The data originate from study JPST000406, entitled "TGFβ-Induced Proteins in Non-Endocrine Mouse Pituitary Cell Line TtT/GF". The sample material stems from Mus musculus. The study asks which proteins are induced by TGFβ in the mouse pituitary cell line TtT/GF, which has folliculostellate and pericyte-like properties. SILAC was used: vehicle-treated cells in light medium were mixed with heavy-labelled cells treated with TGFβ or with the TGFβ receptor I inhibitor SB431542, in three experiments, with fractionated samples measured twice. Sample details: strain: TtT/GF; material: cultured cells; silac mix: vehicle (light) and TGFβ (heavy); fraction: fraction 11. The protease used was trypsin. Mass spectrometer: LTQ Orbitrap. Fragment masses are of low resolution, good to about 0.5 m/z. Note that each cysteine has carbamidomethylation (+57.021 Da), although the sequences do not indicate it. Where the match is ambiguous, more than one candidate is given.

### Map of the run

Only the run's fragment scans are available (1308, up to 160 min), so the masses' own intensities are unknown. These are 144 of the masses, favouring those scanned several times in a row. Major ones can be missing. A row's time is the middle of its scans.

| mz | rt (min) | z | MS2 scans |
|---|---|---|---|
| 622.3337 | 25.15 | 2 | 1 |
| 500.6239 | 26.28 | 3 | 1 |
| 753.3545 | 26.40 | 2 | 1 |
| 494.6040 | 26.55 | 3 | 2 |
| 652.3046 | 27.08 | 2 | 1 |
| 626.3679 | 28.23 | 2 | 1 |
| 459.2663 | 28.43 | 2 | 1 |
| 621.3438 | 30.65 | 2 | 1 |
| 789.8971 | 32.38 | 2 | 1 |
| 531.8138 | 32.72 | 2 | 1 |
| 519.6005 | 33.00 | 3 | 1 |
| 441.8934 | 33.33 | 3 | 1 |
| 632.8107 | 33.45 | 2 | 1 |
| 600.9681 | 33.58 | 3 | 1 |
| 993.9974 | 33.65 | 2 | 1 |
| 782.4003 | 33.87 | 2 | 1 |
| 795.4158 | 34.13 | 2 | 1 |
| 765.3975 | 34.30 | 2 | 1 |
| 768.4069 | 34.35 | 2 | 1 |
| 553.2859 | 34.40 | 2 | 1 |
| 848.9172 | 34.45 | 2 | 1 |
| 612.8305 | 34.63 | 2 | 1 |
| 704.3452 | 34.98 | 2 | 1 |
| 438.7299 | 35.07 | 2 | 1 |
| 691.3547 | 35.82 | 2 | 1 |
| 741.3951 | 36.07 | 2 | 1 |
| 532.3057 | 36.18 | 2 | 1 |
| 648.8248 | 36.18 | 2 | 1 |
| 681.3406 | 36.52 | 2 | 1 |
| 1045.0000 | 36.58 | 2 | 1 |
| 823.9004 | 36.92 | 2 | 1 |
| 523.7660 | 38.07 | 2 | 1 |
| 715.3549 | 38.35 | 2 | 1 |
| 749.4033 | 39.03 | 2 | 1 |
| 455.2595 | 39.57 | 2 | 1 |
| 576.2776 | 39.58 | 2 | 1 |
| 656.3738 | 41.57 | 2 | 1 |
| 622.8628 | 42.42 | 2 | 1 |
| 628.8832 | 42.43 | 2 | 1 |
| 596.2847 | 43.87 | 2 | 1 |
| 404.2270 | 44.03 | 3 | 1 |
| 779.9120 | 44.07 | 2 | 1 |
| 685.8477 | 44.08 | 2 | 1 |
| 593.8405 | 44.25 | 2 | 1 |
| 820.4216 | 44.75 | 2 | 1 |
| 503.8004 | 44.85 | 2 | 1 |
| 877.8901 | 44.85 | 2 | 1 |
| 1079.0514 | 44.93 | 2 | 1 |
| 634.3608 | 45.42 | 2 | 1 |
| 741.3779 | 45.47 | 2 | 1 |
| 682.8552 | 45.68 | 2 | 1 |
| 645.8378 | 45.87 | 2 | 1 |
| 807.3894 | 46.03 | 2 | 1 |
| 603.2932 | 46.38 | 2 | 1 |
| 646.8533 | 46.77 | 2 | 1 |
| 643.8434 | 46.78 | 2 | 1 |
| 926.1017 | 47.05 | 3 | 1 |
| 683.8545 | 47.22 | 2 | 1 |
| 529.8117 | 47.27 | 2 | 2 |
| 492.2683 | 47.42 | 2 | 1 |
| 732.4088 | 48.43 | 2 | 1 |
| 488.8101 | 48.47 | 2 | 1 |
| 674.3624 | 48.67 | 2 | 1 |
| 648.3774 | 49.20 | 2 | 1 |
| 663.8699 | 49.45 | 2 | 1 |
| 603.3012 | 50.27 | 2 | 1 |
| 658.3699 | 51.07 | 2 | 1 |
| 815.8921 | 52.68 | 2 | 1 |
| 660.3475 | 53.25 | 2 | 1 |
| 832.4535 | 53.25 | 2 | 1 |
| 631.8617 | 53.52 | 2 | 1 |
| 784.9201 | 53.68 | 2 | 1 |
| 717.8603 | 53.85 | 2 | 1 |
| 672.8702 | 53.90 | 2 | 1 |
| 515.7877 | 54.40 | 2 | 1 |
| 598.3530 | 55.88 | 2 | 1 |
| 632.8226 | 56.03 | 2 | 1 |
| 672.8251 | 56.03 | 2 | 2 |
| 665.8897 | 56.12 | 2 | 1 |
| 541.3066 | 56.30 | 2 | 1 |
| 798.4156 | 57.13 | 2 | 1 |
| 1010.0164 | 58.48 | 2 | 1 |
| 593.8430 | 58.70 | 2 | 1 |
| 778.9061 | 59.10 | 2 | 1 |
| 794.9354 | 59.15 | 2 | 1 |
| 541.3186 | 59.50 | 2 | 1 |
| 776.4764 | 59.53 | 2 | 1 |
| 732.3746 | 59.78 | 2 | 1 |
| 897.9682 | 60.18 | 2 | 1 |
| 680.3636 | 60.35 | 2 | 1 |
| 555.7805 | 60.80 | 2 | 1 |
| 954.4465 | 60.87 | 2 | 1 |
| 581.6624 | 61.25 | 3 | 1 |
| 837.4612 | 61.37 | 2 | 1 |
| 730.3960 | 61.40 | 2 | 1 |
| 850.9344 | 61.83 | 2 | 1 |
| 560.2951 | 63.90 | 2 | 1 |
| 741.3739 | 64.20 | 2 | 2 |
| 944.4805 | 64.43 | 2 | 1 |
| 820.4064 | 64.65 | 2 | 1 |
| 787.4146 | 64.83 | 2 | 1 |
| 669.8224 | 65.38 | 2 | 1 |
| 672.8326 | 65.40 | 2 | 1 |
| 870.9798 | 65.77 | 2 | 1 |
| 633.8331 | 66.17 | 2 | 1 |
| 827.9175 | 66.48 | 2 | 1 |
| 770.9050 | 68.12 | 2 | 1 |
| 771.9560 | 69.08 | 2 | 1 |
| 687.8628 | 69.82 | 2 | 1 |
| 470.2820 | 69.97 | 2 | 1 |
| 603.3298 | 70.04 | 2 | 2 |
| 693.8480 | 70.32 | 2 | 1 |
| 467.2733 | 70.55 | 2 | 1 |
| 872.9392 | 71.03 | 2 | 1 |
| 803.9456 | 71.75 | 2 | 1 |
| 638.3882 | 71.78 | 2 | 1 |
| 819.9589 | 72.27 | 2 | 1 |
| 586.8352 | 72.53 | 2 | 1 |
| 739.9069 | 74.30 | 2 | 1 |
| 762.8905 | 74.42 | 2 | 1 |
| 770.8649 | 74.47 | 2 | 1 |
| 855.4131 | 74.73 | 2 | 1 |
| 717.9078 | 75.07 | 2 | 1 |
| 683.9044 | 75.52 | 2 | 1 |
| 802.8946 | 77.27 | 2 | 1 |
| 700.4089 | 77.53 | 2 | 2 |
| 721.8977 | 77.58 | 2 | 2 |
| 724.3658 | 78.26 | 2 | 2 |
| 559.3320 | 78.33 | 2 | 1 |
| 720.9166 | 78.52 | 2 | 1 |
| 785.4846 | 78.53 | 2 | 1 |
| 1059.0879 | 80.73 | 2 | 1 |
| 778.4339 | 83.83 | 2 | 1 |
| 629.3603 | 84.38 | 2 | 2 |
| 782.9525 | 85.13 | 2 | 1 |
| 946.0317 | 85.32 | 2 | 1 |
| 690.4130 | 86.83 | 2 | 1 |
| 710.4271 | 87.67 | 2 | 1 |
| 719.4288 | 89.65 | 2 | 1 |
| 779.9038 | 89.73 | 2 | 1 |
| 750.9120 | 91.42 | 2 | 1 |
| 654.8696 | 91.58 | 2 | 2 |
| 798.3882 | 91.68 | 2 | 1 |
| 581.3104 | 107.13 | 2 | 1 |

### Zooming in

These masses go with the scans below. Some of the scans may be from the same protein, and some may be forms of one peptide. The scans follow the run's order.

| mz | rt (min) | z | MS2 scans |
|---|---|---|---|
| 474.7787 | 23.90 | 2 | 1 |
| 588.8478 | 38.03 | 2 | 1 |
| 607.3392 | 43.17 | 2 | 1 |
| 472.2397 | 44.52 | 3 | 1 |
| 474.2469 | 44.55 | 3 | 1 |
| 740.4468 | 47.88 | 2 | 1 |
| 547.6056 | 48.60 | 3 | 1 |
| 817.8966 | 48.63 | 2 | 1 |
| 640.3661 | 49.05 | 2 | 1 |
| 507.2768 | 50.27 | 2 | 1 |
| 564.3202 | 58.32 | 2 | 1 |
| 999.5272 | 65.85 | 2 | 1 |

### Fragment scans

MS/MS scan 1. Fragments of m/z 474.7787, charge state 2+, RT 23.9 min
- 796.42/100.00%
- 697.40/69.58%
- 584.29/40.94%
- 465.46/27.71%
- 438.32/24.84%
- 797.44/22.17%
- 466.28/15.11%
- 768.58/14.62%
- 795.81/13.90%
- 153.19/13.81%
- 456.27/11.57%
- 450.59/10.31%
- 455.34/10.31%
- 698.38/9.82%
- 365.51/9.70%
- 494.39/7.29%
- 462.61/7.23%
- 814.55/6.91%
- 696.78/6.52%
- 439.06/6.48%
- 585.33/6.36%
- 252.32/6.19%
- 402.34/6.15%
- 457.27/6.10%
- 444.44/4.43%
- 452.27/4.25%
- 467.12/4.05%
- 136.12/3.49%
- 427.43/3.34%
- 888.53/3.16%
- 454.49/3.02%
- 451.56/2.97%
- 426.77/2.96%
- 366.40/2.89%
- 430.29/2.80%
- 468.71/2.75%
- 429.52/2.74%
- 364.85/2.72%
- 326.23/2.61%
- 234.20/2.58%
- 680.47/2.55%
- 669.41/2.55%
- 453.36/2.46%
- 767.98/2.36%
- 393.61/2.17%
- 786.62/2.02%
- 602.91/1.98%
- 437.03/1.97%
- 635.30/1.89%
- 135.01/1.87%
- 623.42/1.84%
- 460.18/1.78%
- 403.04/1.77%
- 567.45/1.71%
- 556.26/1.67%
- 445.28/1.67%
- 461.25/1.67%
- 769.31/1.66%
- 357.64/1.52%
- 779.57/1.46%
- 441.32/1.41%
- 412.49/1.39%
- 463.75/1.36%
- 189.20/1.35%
Annotated peaks:
y1 +K(+6) 153.19
y2 +V 252.32
y3 +I 365.51
y4 +E 494.39
y6 +YE 786.62
b2 +R(+6)Y 326.23
b3 +E 455.34
b4 +E 584.29
b5 +I 697.40
b6 +V 796.42
y2-H2O 234.20
b3-NH3 438.32
b5-NH3 680.47
a3 427.43
a5 669.41
a6 or y6-H2O 768.58
y3 M+1 366.40
b4 M+1 585.33
b5 M+1 698.38
b6 M+1 797.44
First choice: R(+6)YEEIVK(+6) (0.99)
Protein: Elongation factor 1-alpha 1 (Eef1a1, P10126)

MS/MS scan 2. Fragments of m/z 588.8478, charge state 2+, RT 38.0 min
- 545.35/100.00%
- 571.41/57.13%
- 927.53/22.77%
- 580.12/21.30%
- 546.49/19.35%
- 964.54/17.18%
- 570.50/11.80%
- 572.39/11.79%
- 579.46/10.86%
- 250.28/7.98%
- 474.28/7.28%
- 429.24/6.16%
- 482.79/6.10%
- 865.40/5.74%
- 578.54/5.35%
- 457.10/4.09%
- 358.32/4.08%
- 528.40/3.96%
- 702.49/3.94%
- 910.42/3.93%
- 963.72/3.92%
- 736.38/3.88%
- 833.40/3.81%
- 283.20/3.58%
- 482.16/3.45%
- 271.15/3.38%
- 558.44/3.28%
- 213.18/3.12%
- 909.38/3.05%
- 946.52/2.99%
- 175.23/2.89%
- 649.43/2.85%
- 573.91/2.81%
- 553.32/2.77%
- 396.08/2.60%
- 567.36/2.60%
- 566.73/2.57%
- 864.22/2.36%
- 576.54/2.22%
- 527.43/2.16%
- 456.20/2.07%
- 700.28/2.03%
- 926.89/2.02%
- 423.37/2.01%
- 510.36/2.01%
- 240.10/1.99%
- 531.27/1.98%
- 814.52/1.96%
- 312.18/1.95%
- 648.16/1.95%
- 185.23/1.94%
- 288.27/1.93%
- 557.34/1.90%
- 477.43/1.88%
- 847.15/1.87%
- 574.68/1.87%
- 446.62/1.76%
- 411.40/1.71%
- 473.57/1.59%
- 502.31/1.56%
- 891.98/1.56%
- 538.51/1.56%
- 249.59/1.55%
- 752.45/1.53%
Annotated peaks:
y2 +PK(+6) 250.28
y6 649.43
y7 +S 736.38
y8 +E 865.40
y9 +V 964.54
y9^2+ 482.79
b2 +VI 213.18
b5 +VES 528.40
b7 +AT 700.28
b9 +NI 927.53
y9-H2O 946.52
b4-H2O 423.37
b5-H2O 510.36
b9-H2O 909.38
b9-NH3 910.42
a6 571.41
precursor-H2O^2+ 580.12
First choice: VIVESATNIPK(+6) (0.99)
Protein: Myoferlin (Myof, Q69ZN7)

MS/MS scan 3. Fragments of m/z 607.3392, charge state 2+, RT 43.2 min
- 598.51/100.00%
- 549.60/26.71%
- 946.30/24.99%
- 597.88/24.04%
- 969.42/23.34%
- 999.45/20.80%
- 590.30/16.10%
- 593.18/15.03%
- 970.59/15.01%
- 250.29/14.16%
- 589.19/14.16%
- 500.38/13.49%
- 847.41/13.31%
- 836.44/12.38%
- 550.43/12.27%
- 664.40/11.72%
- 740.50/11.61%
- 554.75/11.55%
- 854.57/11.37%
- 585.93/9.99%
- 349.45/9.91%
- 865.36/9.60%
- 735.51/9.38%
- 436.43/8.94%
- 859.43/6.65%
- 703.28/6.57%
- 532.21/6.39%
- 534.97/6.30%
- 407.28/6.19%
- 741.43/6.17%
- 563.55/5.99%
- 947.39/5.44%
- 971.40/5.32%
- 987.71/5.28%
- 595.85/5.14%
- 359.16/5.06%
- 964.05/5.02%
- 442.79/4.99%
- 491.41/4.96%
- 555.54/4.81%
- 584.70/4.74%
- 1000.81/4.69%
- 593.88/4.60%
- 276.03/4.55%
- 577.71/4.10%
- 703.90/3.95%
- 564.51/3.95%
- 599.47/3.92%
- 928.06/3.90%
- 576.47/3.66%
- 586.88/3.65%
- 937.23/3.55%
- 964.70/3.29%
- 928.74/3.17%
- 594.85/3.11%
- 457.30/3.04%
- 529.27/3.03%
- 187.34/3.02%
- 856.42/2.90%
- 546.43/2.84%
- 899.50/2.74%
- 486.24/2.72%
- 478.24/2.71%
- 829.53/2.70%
Annotated peaks:
y2 +PK(+6) 250.29
y3 +V 349.45
y4 +S 436.43
y6 +EV 664.40
y7 +A 735.51
y8 +T 836.44
y9 +Y 999.45
y9^2+ 500.38
b8 865.36
b9 +V 964.70
b5-H2O 532.21
b8-H2O 847.41
a2 187.34
precursor-H2O^2+ 598.51
First choice: LTYTAEVSVPK(+6) (0.99)
Protein: Leukotriene A-4 hydrolase (Lta4h, P24527)

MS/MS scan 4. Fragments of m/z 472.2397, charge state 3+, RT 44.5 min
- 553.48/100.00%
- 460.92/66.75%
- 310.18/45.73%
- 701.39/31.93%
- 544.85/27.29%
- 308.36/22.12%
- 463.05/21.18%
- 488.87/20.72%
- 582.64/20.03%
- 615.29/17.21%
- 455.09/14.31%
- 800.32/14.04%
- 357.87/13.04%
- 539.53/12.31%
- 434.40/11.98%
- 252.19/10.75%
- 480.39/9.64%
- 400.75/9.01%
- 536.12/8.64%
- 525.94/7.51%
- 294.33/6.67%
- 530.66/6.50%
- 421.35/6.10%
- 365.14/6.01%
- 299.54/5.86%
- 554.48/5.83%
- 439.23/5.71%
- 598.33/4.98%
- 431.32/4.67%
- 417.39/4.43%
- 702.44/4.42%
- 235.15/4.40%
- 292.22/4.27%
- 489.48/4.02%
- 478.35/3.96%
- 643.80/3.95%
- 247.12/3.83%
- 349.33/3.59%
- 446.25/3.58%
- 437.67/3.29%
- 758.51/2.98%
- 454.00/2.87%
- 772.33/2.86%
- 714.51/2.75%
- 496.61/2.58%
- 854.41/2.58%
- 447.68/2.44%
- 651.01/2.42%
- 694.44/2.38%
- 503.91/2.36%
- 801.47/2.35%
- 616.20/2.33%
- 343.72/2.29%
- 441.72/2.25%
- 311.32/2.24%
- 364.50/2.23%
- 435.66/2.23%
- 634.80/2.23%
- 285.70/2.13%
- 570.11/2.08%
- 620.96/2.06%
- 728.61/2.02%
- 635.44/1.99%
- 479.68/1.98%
Annotated peaks:
y2 +YK 310.18
y3 +E 439.23
y5 +FD 701.39
y6 +V 800.32
y6^2+ 400.75
y9^2+ +LLH 582.64
y10^3+ +H 434.40
b2 +NH 252.19
b3 +L 365.14
b4 +L 478.35
b5 +H 615.29
b5^2+ 308.36
b6 +V 714.51
b6^2+ 357.87
b7^2+ +F 431.32
b8^2+ +D 488.87
b9^2+ +E 553.48
b10^2+ +Y 634.80
y4-H2O 536.12
b5 M+1 616.20
y5 M+1 702.44
y6 M+1 801.47
First choice: NHLLHVFDEYK (0.99)
Protein: Annexin A4 (Anxa4, P97429)

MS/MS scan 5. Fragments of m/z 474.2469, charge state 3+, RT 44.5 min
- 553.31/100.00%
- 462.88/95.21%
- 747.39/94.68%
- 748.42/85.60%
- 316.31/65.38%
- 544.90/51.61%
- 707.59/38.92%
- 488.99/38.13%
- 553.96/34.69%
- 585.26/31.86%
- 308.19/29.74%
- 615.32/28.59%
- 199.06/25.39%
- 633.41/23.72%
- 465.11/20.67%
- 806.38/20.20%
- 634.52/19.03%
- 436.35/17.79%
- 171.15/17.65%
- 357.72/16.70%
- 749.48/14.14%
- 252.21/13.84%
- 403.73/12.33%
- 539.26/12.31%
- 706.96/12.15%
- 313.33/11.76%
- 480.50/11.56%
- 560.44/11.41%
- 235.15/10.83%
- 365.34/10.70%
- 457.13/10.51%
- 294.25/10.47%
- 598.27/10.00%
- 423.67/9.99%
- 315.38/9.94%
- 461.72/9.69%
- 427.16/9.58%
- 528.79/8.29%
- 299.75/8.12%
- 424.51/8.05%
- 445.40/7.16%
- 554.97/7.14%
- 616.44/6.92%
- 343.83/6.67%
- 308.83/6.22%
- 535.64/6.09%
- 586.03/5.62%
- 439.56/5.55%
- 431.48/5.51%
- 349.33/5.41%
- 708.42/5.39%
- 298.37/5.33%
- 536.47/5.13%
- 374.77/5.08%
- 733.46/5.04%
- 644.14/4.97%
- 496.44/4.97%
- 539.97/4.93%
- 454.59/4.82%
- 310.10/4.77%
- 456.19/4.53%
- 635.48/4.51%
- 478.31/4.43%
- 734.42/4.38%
Against scan 4, this peptide measures about 6.02 Da heavier. Shared peaks include that scan's b3, b4, b5, b5^2+, b6^2+, b7^2+, b8^2+ and b9^2+. Moved by the same mass, divided by the ion's charge: scan 4's y2 to 316.31, y3 to 445.40, y5 to 707.59, y6 to 806.38, y6^2+ to 403.73.
Annotated peaks:
y2 +YK(+6) 316.31
y3 +E 445.40
y4 +D 560.44
y5 +F 707.59
y6 +V 806.38
y6^2+ 403.73
y7^3+ +H 315.38
y8^2+ +L 528.79
y9^2+ +L 585.26
b2 +NH 252.21
b3 +L 365.34
b4 +L 478.31
b5 +H 615.32
b5^2+ 308.19
b6^2+ +V 357.72
b7^2+ +F 431.48
b8^2+ +D 488.99
b9^2+ +E 553.31
b2-NH3 235.15
b5 M+1 616.44
y5 M+1 708.42
First choice: NHLLHVFDEYK(+6) (0.99)
Protein: Annexin A4 (Anxa4, P97429)

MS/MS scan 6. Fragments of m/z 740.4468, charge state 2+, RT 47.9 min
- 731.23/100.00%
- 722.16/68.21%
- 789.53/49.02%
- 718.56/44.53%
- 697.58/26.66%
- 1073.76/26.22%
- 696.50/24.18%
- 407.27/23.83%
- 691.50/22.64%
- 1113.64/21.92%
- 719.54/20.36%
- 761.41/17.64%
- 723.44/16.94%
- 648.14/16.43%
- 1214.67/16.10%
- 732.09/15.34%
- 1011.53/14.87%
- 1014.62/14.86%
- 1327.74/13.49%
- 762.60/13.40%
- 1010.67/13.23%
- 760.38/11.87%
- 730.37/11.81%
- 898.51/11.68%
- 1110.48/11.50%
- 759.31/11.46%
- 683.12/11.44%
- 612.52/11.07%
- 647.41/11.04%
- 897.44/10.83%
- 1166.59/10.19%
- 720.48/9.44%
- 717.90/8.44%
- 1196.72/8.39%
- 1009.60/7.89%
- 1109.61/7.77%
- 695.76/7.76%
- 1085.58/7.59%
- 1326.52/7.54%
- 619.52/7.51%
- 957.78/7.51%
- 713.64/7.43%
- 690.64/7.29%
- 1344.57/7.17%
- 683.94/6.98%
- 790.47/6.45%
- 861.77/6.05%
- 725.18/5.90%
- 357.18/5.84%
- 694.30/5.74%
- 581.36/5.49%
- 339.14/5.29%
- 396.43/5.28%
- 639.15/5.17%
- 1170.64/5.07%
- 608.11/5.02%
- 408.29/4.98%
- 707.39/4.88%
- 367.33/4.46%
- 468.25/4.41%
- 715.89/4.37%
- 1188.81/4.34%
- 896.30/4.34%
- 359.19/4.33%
Annotated peaks:
y3 +TLK(+6) 367.33
y7 691.50
y11 1073.76
y12 +D 1188.81
b3 +R(+6)ED 407.27
b5 +LV 619.52
b6 +V 718.56
b7 +A 789.53
b10 +PAG 1014.62
b11 +V 1113.64
b12 +T 1214.67
b13 +L 1327.74
b12-H2O 1196.72
precursor-H2O^2+ 731.23
b3 M+1 408.29
b6 M+1 719.54
b7 M+1 790.47
First choice: R(+6)EDLVVAPAGVTLK(+6) (0.99)
Protein: Inosine-5'-monophosphate dehydrogenase 2 (Impdh2, P24547)

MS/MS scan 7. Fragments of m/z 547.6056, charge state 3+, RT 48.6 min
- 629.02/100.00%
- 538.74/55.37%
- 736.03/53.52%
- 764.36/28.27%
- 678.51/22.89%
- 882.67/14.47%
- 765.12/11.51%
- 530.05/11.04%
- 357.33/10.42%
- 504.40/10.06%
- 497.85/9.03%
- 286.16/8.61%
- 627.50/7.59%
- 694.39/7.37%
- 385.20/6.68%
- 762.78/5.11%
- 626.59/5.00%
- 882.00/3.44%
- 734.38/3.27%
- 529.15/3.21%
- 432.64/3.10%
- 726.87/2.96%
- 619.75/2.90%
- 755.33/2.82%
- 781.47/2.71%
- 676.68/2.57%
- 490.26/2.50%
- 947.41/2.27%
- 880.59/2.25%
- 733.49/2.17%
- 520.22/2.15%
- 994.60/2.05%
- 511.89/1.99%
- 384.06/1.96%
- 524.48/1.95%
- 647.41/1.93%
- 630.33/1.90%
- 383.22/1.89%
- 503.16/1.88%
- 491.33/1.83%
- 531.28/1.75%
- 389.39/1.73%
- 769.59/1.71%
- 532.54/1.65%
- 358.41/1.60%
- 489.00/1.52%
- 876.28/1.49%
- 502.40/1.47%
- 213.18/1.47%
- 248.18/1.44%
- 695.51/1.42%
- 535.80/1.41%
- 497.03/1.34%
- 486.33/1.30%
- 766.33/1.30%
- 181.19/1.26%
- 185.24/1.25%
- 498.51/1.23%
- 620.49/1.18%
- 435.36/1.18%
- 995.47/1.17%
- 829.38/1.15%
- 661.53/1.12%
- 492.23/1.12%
Annotated peaks:
y4 490.26
y6 +FG 694.39
y8 +DA 880.59
y9 +N 994.60
y9^2+ 497.85
y11^2+ +YV 629.02
y12^2+ +V 678.51
y13^2+ +D 736.03
y14^2+ +G 764.36
b3 +LGD 286.16
b4 +V 385.20
b9 947.41
y13-H2O^2+ 726.87
y14-H2O^2+ 755.33
a4 357.33
y14-NH3^3+ or y14-H2O^3+ 504.40
y6 M+1 695.51
y9 M+1 995.47
First choice: LGDVYVNDAFGTAHR(+6) (0.99)
Protein: Phosphoglycerate kinase 1 (Pgk1, P09411) (or a close relative)

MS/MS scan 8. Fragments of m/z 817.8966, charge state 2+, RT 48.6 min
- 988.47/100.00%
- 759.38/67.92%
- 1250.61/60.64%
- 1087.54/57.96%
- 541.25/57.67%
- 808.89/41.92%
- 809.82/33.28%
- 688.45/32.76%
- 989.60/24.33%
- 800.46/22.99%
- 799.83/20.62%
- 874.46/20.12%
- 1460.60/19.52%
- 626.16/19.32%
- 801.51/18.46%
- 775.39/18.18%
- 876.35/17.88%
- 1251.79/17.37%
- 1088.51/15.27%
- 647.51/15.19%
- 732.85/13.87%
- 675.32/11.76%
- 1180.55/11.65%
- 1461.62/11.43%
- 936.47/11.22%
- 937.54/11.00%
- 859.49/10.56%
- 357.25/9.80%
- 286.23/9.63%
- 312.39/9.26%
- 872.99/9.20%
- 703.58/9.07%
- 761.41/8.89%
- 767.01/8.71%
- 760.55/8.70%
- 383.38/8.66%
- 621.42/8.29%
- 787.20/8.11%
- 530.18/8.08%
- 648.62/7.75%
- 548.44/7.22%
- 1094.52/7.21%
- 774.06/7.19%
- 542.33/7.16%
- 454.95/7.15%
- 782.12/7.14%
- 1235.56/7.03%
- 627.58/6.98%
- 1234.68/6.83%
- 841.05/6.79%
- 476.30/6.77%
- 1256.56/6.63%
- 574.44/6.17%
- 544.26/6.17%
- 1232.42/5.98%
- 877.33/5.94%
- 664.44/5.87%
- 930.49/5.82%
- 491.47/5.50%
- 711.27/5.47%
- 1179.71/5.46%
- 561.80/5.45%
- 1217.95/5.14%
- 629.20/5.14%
Compared with scan 7, this peptide measures about 6.02 Da lighter. Shared peaks include scan 7's b3. Moved by the same mass, divided by the ion's charge: that scan's y6 to 688.45, y8 to 874.46, y9 to 988.47, y12^2+ to 675.32, y13^2+ to 732.85.
Annotated peaks:
y2 +HR 312.39
y3 +A 383.38
y5 +GT 541.25
y6 +F 688.45
y7 +A 759.38
y8 +D 874.46
y9 +N 988.47
y10 +V 1087.54
y10^2+ 544.26
y11 +Y 1250.61
y12^2+ +V 675.32
y13^2+ +D 732.85
b3 +LGD 286.23
b5 +VY 548.44
b6 +V 647.51
b7 +N 761.41
b8 +D 876.35
b10 +AF 1094.52
b14 1460.60
b5-H2O 530.18
b6-H2O 629.20
b8-NH3 859.49
b9-NH3 930.49
b12-H2O 1234.68
b12-NH3 1235.56
a4 357.25
precursor-H2O^2+ 808.89
y5 M+1 542.33
b6 M+1 648.62
y7 M+1 760.55
b8 M+1 877.33
y9 M+1 989.60
y10 M+1 1088.51
y11 M+1 1251.79
b14 M+1 1461.62
First choice: LGDVYVNDAFGTAHR (0.99)
Protein: Phosphoglycerate kinase 1 (Pgk1, P09411) (or a close relative)

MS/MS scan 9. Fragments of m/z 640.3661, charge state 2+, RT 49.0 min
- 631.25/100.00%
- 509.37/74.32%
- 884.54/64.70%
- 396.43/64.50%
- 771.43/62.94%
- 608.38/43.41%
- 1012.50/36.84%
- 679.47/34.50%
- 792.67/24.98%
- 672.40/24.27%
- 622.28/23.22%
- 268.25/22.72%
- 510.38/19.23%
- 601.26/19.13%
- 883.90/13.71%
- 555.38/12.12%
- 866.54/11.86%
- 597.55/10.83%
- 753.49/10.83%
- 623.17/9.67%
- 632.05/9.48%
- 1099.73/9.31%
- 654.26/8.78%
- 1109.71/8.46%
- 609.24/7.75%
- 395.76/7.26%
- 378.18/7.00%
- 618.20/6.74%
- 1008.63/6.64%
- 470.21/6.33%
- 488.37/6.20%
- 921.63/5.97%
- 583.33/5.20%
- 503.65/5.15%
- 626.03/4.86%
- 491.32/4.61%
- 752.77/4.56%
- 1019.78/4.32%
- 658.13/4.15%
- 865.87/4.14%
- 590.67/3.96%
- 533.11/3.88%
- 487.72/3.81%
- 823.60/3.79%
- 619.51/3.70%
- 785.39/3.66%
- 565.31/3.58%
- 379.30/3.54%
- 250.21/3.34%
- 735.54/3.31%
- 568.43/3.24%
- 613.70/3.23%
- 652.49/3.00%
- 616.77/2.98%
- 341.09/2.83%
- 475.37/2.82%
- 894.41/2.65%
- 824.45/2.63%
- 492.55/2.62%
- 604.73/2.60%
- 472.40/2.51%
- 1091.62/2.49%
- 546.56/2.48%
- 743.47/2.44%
Annotated peaks:
y2 +SR(+6) 268.25
y3 +Q 396.43
y4 +L 509.37
y5 +V 608.38
y6 +A 679.47
y7 +I 792.67
y8 +E 921.63
y9 +S 1008.63
y10 +T 1109.71
y10^2+ 555.38
b5 488.37
b6 +I 601.26
b7 +A 672.40
b8 +V 771.43
b9 +L 884.54
b10 +Q 1012.50
b11 +S 1099.73
y2-H2O 250.21
y3-H2O 378.18
y4-H2O 491.32
y10-H2O 1091.62
b5-H2O 470.21
b6-H2O 583.33
b8-H2O 753.49
b9-H2O 866.54
a8 743.47
precursor-H2O^2+ 631.25
y4 M+1 510.38
y5 M+1 609.24
First choice: AVTSEIAVLQSR(+6) (0.99)
Protein: Dolichyl-diphosphooligosaccharide--protein glycosyltransferase subunit 1 (Rpn1, Q91YQ5)

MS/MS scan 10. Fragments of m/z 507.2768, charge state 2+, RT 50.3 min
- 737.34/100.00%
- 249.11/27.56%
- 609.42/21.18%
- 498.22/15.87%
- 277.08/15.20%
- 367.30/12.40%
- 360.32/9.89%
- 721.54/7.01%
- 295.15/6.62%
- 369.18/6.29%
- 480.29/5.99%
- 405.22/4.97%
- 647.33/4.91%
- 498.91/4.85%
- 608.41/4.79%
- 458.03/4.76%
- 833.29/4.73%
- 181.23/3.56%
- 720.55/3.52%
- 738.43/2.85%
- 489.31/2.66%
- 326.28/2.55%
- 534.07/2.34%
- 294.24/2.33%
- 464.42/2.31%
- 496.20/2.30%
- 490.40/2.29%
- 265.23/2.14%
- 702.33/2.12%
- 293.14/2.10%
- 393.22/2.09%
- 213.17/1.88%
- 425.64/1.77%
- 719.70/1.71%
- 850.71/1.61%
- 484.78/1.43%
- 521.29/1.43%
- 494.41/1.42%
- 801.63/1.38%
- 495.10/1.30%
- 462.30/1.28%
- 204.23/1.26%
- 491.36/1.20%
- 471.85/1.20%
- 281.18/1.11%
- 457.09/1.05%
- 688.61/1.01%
Annotated peaks:
y1 +R(+6) 181.23
y2 +W 367.30
y3 +L 480.29
y4 +E 609.42
y5 +Q 737.34
y5^2+ 369.18
b2 +YI 277.08
b3 +Q 405.22
b4 +E 534.07
b5 +L 647.33
y5-H2O^2+ 360.32
a2 249.11
precursor-H2O^2+ 498.22
y5 M+1 738.43
First choice: YIQELWR(+6) (0.99)
Protein: Large ribosomal subunit protein eL15 (Rpl15, Q9CZM2)

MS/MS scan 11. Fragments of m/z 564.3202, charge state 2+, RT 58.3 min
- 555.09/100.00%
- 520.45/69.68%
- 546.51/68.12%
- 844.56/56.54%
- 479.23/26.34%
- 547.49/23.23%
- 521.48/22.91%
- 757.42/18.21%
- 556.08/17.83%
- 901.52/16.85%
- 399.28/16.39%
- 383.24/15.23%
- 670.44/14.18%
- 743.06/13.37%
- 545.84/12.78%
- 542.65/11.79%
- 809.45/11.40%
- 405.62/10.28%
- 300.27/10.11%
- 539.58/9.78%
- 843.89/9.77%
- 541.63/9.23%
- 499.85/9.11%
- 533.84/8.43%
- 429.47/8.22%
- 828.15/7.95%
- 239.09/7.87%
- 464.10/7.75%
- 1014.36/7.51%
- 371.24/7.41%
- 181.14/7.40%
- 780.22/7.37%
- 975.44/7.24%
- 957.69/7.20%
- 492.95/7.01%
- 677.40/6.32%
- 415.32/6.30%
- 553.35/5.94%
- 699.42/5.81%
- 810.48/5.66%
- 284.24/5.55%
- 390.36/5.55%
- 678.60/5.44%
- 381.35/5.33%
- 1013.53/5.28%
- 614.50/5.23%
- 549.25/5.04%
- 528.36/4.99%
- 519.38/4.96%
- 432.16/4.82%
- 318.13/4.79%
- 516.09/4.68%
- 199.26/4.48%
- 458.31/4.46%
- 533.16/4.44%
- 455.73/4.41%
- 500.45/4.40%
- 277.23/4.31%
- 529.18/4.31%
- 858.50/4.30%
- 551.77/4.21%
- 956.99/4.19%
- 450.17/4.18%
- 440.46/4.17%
Annotated peaks:
y2 +FK(+6) 300.27
y3 +E 429.47
y5 +LQ 670.44
y6 +S 757.42
y7 +S 844.56
y8^2+ +I 479.23
b3 +LGI 284.24
b4 +S 371.24
b5 +S 458.31
b7 +LQ 699.42
b9 +EF 975.44
b6-H2O 553.35
precursor-H2O^2+ 555.09
First choice: LGISSLQEFK(+6) (0.99)
Protein: Tumor protein D52 (Tpd52, Q62393)

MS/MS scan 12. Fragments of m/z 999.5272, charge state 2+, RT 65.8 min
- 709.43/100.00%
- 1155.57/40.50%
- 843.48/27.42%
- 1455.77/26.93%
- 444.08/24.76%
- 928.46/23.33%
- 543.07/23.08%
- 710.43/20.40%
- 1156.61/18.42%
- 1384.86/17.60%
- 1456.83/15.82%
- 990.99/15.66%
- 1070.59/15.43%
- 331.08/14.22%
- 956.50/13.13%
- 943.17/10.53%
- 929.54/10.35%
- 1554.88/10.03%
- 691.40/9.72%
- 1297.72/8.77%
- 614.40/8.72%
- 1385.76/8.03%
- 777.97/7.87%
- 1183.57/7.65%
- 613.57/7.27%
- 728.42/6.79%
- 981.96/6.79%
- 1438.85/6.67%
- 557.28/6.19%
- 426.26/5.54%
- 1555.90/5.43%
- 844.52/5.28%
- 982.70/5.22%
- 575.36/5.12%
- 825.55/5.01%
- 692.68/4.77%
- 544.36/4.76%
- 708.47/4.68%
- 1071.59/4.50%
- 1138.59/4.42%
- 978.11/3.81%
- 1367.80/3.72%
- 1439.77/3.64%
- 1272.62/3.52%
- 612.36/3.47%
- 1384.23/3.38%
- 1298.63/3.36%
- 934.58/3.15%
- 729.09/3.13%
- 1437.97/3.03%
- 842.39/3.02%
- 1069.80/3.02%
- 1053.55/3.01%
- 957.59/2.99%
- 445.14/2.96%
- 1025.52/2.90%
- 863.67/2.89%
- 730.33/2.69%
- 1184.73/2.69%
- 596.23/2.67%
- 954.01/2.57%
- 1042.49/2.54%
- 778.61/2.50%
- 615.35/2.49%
Annotated peaks:
y5 614.40
y7 +TE 844.52
y9 +LL 1070.59
y12 +CPE 1456.83
y12^2+ 729.09
y16^2+ 956.50
b8 928.46
b12 1384.86
y12-H2O 1438.85
y5 M+1 615.35
b8 M+1 929.54
y9 M+1 1071.59
b12 M+1 1385.76
First choice: SFVAHCPELLTEDAIR(+6)K(+6) (0.45)
Protein: HEAT repeat-containing protein 5B (Heatr5b, Q8C547), if the peptide is right

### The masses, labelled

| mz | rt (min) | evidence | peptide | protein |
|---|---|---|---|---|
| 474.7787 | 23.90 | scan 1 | R(+6)YEEIVK(+6) | Eef1a1 |
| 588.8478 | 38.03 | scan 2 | VIVESATNIPK(+6) | Myof |
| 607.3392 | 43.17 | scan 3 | LTYTAEVSVPK(+6) | Lta4h |
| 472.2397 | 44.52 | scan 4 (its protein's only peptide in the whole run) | NHLLHVFDEYK | Anxa4 (rests on one peptide) |
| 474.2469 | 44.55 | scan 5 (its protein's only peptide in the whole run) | NHLLHVFDEYK(+6) | Anxa4 (rests on one peptide) |
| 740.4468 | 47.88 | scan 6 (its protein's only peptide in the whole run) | R(+6)EDLVVAPAGVTLK(+6) | Impdh2 (rests on one peptide) |
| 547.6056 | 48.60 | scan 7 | LGDVYVNDAFGTAHR(+6) | Pgk1 (or a close relative) |
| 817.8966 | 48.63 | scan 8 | LGDVYVNDAFGTAHR | Pgk1 (or a close relative) |
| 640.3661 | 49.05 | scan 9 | AVTSEIAVLQSR(+6) | Rpn1 |
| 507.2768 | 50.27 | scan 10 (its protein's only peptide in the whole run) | YIQELWR(+6) | Rpl15 (rests on one peptide) |
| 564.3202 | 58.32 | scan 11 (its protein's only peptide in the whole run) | LGISSLQEFK(+6) | Tpd52 (rests on one peptide) |
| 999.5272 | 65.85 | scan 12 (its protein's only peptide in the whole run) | SFVAHCPELLTEDAIR(+6)K(+6) (only a guess) | Heatr5b, if the peptide is right (rests on one peptide) |